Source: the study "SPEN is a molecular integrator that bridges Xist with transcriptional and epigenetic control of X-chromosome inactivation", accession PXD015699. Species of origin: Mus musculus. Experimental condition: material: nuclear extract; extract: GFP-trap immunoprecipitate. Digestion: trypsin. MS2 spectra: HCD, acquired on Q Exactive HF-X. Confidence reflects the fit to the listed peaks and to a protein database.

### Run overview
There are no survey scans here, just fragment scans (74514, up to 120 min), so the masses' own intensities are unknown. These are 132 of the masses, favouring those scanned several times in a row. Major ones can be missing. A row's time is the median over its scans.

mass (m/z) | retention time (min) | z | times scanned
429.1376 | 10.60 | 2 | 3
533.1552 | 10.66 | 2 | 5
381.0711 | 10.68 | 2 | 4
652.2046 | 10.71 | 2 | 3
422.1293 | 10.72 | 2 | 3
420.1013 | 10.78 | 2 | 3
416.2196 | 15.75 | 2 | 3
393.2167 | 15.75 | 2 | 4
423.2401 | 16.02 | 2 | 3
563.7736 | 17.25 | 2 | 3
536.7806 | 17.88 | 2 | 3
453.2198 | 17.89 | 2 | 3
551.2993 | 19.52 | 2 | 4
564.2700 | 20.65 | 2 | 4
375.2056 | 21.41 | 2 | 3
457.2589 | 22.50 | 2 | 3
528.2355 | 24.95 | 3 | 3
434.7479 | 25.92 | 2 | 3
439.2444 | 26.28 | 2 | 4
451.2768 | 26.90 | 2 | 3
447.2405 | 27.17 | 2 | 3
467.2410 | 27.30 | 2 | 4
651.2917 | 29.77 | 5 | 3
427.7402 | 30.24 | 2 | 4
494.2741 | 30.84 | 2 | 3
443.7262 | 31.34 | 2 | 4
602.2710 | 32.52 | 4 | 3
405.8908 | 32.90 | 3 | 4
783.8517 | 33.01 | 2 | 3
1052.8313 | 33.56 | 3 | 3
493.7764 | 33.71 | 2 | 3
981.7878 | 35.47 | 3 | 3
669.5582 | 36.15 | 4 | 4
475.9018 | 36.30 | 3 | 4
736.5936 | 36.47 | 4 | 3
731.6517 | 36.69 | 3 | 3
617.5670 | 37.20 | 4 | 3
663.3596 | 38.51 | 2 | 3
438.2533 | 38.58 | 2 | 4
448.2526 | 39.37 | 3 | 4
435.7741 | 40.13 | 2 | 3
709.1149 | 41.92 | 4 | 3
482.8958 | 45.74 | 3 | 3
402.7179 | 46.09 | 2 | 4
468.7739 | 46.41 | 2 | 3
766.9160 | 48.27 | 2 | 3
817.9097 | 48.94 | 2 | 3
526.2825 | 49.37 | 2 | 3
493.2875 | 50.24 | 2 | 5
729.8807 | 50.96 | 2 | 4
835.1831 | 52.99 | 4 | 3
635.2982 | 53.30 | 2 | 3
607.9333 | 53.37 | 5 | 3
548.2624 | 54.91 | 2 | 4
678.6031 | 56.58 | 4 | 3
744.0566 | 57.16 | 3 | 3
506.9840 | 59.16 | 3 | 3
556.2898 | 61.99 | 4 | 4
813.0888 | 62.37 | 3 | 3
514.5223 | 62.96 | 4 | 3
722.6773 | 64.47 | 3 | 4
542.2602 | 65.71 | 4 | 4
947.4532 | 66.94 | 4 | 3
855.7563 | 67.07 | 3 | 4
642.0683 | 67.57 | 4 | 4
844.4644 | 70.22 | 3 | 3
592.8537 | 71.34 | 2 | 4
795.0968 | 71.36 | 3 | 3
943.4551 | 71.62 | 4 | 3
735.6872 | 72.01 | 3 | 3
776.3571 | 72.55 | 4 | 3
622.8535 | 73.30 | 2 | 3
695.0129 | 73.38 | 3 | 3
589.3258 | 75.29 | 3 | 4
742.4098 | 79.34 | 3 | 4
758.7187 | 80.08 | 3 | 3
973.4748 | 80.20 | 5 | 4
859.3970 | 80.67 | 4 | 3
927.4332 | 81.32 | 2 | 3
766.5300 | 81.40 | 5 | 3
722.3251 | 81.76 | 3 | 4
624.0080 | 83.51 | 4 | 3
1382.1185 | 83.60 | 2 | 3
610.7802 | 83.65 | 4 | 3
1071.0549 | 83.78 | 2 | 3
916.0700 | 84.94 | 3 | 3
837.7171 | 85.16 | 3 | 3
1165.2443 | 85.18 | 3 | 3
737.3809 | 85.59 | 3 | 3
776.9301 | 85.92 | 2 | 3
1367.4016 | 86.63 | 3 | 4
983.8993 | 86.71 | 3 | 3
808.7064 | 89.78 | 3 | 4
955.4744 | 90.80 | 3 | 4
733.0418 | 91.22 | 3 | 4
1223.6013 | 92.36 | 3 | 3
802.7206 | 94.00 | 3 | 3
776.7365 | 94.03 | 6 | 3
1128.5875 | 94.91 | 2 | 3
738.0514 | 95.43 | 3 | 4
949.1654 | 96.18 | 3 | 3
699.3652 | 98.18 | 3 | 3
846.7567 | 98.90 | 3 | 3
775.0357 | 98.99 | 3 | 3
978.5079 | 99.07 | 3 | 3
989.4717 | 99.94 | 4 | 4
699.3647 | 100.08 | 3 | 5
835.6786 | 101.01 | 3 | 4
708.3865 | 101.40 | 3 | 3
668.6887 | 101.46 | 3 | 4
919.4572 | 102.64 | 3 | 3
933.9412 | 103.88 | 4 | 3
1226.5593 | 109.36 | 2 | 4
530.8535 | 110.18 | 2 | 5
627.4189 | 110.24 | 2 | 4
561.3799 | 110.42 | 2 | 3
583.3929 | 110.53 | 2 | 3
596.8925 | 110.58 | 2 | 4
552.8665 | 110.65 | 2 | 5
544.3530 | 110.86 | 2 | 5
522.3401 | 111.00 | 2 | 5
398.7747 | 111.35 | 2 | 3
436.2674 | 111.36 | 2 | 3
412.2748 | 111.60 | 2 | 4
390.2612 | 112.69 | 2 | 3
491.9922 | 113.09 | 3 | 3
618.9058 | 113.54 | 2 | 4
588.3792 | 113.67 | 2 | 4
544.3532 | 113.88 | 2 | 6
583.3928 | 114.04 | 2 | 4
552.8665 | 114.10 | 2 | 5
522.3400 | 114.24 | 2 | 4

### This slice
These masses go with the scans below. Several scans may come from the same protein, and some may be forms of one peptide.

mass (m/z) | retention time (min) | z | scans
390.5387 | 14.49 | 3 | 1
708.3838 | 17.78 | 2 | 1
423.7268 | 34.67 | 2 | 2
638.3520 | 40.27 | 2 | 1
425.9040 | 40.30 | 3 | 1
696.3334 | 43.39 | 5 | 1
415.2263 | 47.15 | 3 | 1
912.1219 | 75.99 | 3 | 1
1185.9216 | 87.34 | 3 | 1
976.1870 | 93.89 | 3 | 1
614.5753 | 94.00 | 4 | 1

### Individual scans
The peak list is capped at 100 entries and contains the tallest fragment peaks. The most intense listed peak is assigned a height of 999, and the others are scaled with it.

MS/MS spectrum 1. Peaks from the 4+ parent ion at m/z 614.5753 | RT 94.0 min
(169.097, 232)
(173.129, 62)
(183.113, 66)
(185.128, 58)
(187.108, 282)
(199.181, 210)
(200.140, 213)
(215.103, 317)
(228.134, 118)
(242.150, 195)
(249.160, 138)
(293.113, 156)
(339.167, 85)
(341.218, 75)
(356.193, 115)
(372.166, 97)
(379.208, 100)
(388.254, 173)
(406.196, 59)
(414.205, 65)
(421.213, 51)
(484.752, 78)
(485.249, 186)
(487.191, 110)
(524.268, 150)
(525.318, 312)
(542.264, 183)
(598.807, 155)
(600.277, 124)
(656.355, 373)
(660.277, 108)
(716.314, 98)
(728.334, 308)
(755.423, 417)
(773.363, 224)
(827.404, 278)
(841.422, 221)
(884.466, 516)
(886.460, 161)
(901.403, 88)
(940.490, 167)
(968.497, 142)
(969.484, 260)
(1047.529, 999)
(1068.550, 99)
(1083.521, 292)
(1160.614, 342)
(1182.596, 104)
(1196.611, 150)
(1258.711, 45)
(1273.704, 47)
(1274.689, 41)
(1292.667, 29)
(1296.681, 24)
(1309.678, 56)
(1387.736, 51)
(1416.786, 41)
Putative peptide: VDAYHLQLQNLLYEVMHLQK [near certain, 99%]
From: THO complex subunit 5 homolog (Thoc5, Q8BKT7)
Annotation:
187.108	a2+
200.140	int. NL-CO
215.103	b2+
228.134	int. NL
242.150	int. LQ
293.113	int. YE
341.218	int. NLL
356.193	int. LQN
372.166	int. AYH
379.208	int. HLQ
388.254	y3+
406.196	int. LYE
414.205	b7++
485.249	int. AYHL
487.191	int. DAYH
524.268	y8++
525.318	y4+
656.355	y5+
755.423	y6+
827.404	b7+
884.466	y7+
940.490	b8+
1047.529	y8+
1068.550	b9+
1160.614	y9+
1182.596	b10+
1273.704	y10+
1387.736	y11+

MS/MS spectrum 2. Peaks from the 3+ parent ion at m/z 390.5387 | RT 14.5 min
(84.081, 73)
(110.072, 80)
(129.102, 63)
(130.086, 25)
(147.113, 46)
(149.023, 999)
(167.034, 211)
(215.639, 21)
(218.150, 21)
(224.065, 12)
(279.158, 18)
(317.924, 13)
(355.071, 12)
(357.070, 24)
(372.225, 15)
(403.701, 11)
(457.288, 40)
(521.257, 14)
Putative peptide: KGRDQTHEAK [very likely, 90%]
From: THO complex subunit 5 homolog (Thoc5, Q8BKT7)
Annotation:
84.081	immonium K-NH3
110.072	immonium H
129.102	y1-H2O+
130.086	y1-NH3+
147.113	y1+
218.150	y2+
403.701	b7-NH3++
521.257	y9++

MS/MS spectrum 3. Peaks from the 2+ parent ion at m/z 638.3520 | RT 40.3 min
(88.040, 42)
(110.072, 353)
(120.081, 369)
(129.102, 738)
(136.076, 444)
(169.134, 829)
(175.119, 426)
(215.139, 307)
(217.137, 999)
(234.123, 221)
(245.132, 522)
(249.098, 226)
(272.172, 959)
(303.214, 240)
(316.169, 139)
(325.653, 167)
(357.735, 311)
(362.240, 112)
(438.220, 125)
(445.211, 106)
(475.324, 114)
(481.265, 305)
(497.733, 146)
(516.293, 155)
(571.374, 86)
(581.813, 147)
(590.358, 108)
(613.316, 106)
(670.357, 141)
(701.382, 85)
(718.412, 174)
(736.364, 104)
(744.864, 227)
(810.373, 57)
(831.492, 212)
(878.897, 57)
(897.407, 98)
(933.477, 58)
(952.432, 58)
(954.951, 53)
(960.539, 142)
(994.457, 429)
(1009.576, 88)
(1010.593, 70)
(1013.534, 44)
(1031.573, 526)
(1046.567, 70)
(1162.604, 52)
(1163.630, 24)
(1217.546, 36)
Putative peptide: LMAEIQDLKSK [near certain, 99%]
From: THO complex subunit 5 homolog (Thoc5, Q8BKT7)
Annotation:
88.040	immonium D
129.102	y1-H2O+
217.137	a2+
245.132	b2+
316.169	b3+
362.240	y3+
445.211	b4+
475.324	y4+
516.293	y9++
581.813	y10++
590.358	y5+
701.382	y6-NH3+
718.412	y6+
831.492	y7+
960.539	y8+
1031.573	y9+
1162.604	y10+

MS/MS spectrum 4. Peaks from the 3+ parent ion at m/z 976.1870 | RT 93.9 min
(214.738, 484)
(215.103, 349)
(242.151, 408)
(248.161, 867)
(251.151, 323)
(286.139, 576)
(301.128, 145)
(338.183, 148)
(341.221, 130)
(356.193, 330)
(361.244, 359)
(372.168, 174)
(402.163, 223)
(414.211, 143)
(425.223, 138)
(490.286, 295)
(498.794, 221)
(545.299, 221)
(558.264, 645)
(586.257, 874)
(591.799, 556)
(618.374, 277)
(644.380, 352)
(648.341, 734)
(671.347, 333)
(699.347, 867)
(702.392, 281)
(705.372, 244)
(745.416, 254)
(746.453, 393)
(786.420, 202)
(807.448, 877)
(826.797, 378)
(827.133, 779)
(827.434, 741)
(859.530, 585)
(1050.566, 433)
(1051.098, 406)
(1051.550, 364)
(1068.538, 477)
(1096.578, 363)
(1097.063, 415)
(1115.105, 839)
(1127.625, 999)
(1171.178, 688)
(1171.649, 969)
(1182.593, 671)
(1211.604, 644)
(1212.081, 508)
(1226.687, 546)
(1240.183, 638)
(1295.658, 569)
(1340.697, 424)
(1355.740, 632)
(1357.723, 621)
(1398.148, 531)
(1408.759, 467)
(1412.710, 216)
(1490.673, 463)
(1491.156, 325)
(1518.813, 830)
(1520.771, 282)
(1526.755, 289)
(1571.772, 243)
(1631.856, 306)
Compared with scan 1, the neutral mass is about 471.27 Da heavier. Recurring here: scan 1's b2+, b7++, b9+ and b10+. Shifted by that mass: that scan's y3+ to 859.530 (y7+ here), y5+ to 1127.625 (y9+ here), y6+ to 1226.687 (y10+ here), y7+ to 1355.740 (y11+ here), y8+ to 1518.813 (y12+ here).
Putative peptide: VDAYHLQLQNLLYEVMHLQKEITK [near certain, 99%]
From: THO complex subunit 5 homolog (Thoc5, Q8BKT7)
Annotation:
215.103	b2+
242.151	int. LQ
248.161	y2+
251.151	int. HL
286.139	b3+
301.128	int. YH
341.221	int. NLL
356.193	int. LQN
361.244	y3+
372.168	int. AYH
414.211	b7++
490.286	y4+
498.794	y8++
558.264	a5+
586.257	b5+
591.799	b10++
618.374	y5+
648.341	b11++
671.347	a6+
699.347	b6+
746.453	y6+
786.420	b13++
807.448	y13-H2O++
859.530	y7+
1050.566	y17++
1068.538	b9+
1127.625	y9+
1182.593	b10+
1226.687	y10+
1295.658	b11+
1355.740	y11+
1408.759	b12+
1518.813	y12+
1631.856	y13+

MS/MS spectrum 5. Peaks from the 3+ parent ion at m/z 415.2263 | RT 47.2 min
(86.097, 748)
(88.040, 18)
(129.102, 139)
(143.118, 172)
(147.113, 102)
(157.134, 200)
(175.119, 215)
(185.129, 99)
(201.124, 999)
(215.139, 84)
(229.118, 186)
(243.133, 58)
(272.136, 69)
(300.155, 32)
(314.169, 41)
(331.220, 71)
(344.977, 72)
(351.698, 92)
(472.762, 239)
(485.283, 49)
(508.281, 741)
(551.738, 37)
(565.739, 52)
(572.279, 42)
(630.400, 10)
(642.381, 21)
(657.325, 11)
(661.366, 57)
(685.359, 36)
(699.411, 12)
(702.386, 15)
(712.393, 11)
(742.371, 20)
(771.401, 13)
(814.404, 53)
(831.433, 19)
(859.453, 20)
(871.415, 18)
Putative peptide: DLAIEIEERR [near certain, 99%]
From: a variant or close relative of THO complex subunit 5 homolog (Thoc5, Q8BKT7)
Annotation:
86.097	immonium L/I
88.040	a1+
157.134	int. LA-CO
175.119	y1+
185.129	int. LA
201.124	a2+
215.139	int. IE-CO
229.118	b2+
243.133	int. IE
300.155	b3+
314.169	int. AIE
331.220	y2+
351.698	y5++
472.762	y7++
508.281	y8++
572.279	y4-NH3+
685.359	y5-NH3+
702.386	y5+
814.404	y6-NH3+
831.433	y6+

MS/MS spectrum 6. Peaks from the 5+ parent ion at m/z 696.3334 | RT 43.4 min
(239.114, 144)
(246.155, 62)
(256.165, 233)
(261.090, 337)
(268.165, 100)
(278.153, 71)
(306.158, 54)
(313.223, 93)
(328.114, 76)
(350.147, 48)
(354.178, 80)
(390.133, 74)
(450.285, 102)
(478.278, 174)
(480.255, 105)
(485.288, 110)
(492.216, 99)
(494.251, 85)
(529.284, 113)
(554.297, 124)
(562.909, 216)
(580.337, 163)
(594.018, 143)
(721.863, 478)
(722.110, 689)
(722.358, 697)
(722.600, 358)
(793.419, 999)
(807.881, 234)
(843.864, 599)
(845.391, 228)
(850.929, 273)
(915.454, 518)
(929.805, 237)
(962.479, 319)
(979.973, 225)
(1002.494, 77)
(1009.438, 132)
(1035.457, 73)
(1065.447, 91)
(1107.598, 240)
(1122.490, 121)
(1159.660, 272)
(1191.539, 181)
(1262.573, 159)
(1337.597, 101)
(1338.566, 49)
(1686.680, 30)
Putative peptide: LGGLHFPKEQPQQTVMPDHSQSASHMETTMK [very likely, 90%]
From: THO complex subunit 5 homolog (Thoc5, Q8BKT7)
Annotation:
278.153	y2+
350.147	int. PDH
354.178	int. QPQ
450.285	a5+
478.278	b5+
480.255	y4+
492.216	y13+++
554.297	b10++
562.909	y15+++
843.864	y15++
1002.494	b18++
1009.438	y18++
1035.457	y9+
1107.598	b10+
1122.490	y10+
1337.597	y12+

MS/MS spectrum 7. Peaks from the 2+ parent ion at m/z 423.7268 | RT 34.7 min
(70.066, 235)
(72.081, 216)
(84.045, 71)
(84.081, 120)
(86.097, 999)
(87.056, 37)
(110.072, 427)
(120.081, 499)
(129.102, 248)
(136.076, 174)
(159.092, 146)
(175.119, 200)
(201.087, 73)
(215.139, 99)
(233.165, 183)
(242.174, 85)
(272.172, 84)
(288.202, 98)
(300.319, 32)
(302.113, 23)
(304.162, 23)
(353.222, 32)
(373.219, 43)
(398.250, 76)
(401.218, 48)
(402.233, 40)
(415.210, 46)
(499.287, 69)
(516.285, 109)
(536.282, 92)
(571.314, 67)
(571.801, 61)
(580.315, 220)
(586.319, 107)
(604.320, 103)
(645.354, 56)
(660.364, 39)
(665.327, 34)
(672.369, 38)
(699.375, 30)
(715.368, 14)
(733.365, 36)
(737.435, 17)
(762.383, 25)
Putative peptide: no peptide assigned

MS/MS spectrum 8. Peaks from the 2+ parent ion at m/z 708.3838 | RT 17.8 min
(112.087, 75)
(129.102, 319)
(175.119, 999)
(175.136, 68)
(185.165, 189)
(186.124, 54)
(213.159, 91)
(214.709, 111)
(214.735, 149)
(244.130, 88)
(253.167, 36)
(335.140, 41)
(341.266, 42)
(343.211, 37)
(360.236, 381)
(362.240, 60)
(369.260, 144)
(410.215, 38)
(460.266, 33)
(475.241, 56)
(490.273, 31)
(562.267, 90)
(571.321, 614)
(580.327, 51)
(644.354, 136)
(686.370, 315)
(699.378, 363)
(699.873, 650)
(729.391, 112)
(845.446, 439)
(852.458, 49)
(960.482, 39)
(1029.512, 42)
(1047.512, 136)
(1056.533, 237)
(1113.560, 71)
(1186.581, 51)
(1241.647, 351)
Putative peptide: VIRSDGTPTEGKR [near certain, 99%]
From: THO complex subunit 5 homolog (Thoc5, Q8BKT7)
Annotation:
112.087	immonium R-NH3
175.119	y1+
185.165	a2+
186.124	int. GK
213.159	b2+
341.266	a3+
343.211	y3-NH3+
360.236	y3+
369.260	b3+
571.321	b5+
699.378	precursor-H2O++
699.873	precursor-NH3++
729.391	b7+
845.446	y8+
960.482	y9+
1029.512	y10-H2O+
1047.512	y10+
1056.533	b10+
1113.560	b11+
1186.581	y11-NH3+
1241.647	b12+

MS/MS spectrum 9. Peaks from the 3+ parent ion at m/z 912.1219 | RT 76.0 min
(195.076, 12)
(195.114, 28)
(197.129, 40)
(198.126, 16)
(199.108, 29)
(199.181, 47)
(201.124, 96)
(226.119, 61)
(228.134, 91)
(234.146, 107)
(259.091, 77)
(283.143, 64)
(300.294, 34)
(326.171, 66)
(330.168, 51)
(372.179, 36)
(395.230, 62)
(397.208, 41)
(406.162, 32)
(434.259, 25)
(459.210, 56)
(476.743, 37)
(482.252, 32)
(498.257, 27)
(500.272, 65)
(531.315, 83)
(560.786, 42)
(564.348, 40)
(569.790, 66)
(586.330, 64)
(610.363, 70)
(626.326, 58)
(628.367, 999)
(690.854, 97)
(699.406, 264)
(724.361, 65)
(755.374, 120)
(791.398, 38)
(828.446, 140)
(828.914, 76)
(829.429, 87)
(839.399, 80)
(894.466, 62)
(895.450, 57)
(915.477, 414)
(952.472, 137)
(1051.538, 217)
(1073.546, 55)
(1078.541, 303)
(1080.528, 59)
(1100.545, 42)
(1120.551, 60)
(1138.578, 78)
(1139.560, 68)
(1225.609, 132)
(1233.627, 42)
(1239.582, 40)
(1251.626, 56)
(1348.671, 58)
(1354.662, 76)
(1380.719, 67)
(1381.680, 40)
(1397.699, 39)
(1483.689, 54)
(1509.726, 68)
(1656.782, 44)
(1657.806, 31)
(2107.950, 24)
Putative peptide: SKHEEIDLVSLEEFYSEAPPSISK [near certain, 99%]
From: THO complex subunit 5 homolog (Thoc5, Q8BKT7)
Annotation:
195.114	int. PP
198.126	b2-H2O+
199.108	b2-NH3+
201.124	int. SL
234.146	y2+
259.091	int. EE
330.168	int. SLE
372.179	int. EEI
395.230	int. PPSI
406.162	int. EEF
434.259	y4+
459.210	int. SLEE
476.743	b8++
531.315	y5+
560.786	b10-H2O++
569.790	b10++
610.363	y6-H2O+
626.326	b11++
628.367	y6+
690.854	b12++
699.406	y7+
724.361	b6+
755.374	b13++
828.446	y8+
828.914	b14++
839.399	b7+
915.477	y9+
952.472	b8+
1051.538	b9+
1078.541	y10+
1120.551	b10-H2O+
1138.578	b10+
1225.609	y11+
1233.627	b11-H2O+
1354.662	y12+
1380.719	b12+
1483.689	y13+
1509.726	b13+
1656.782	b14+

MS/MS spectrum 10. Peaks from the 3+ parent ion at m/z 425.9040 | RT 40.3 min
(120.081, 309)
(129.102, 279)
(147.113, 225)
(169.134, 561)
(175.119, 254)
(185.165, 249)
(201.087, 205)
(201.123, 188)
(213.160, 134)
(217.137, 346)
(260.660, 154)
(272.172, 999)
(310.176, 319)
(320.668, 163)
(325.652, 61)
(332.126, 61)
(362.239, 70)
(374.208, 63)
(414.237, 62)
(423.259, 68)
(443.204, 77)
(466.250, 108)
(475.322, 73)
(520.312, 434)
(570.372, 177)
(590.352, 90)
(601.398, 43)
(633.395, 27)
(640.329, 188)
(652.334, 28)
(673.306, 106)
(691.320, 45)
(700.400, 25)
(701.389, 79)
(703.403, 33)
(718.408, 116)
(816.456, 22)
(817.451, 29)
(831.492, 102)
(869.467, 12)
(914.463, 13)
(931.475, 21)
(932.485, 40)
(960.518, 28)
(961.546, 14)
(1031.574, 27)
Same neutral mass as scan 3, in a different charge state and at about the same time. Recurring here: that scan's y3+, y4+, y5+, y6+, y7+ and y9+.
Putative peptide: LMAEIQDLKSK [near certain, 99%]
From: THO complex subunit 5 homolog (Thoc5, Q8BKT7)
Annotation:
129.102	y1-H2O+
147.113	y1+
217.137	a2+
362.239	y3+
475.322	y4+
590.352	y5+
700.400	y6-H2O+
701.389	y6-NH3+
718.408	y6+
831.492	y7+
914.463	b8+
1031.574	y9+

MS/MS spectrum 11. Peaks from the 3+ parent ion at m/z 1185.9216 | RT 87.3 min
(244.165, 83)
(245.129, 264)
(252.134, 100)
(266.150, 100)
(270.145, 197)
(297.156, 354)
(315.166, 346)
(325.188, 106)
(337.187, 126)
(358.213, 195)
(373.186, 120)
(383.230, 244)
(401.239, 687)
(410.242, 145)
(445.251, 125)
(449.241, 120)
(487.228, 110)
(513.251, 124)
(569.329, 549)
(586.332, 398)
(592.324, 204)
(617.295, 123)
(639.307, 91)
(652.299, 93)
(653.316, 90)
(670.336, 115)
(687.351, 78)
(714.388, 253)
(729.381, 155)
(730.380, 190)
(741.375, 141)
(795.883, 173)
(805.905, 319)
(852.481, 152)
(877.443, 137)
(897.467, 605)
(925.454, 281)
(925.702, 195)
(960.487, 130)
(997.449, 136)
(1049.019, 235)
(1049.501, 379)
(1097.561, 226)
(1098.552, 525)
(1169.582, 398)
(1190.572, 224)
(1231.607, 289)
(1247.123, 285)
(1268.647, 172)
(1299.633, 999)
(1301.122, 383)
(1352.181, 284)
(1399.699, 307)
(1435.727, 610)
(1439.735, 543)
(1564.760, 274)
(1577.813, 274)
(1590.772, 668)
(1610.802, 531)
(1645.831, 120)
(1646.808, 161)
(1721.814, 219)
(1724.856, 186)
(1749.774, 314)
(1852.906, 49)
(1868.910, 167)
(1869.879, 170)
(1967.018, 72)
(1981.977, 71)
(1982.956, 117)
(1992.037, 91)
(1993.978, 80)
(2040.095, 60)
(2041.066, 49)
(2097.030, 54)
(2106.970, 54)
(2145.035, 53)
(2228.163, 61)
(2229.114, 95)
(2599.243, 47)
Putative peptide: LNSIMQASLPVQEYLFMPFDQAHKQYETAR [very likely, 90%]
From: THO complex subunit 5 homolog (Thoc5, Q8BKT7)
Annotation:
297.156	b3-H2O+
315.166	b3+
325.188	int. PVQ
410.242	b4-H2O+
617.295	int. PVQEY
639.307	y5+
670.336	b6-NH3+
687.351	b6+
730.380	int. PVQEYL
741.375	b7-NH3+
795.883	y13++
877.443	y7-H2O+
1231.607	y10+
1299.633	y21++
1399.699	y23++
1564.760	y26++
1590.772	y13+
1646.808	b28-H2O++
1721.814	y14+
1868.910	y15+
1981.977	y16+
2145.035	y17+

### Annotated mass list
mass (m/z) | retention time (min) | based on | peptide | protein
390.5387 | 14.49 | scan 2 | KGRDQTHEAK | Thoc5
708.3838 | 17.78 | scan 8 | VIRSDGTPTEGKR | Thoc5
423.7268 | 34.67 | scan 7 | unknown | -
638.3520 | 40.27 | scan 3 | LMAEIQDLKSK | Thoc5
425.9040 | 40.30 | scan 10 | LMAEIQDLKSK | Thoc5
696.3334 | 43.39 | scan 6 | LGGLHFPKEQPQQTVMPDHSQSASHMETTMK | Thoc5
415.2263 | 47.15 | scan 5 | DLAIEIEERR | a variant or close relative of Thoc5
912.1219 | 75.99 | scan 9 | SKHEEIDLVSLEEFYSEAPPSISK | Thoc5
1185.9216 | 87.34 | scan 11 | LNSIMQASLPVQEYLFMPFDQAHKQYETAR | Thoc5
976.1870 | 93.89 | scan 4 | VDAYHLQLQNLLYEVMHLQKEITK | Thoc5
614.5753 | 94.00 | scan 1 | VDAYHLQLQNLLYEVMHLQK | Thoc5

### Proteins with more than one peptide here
- Scans 1, 2, 3, 4, 5, 6, 8, 9, 10 and 11: 9 peptides of THO complex subunit 5 homolog (Thoc5, Q8BKT7) or of its close relatives.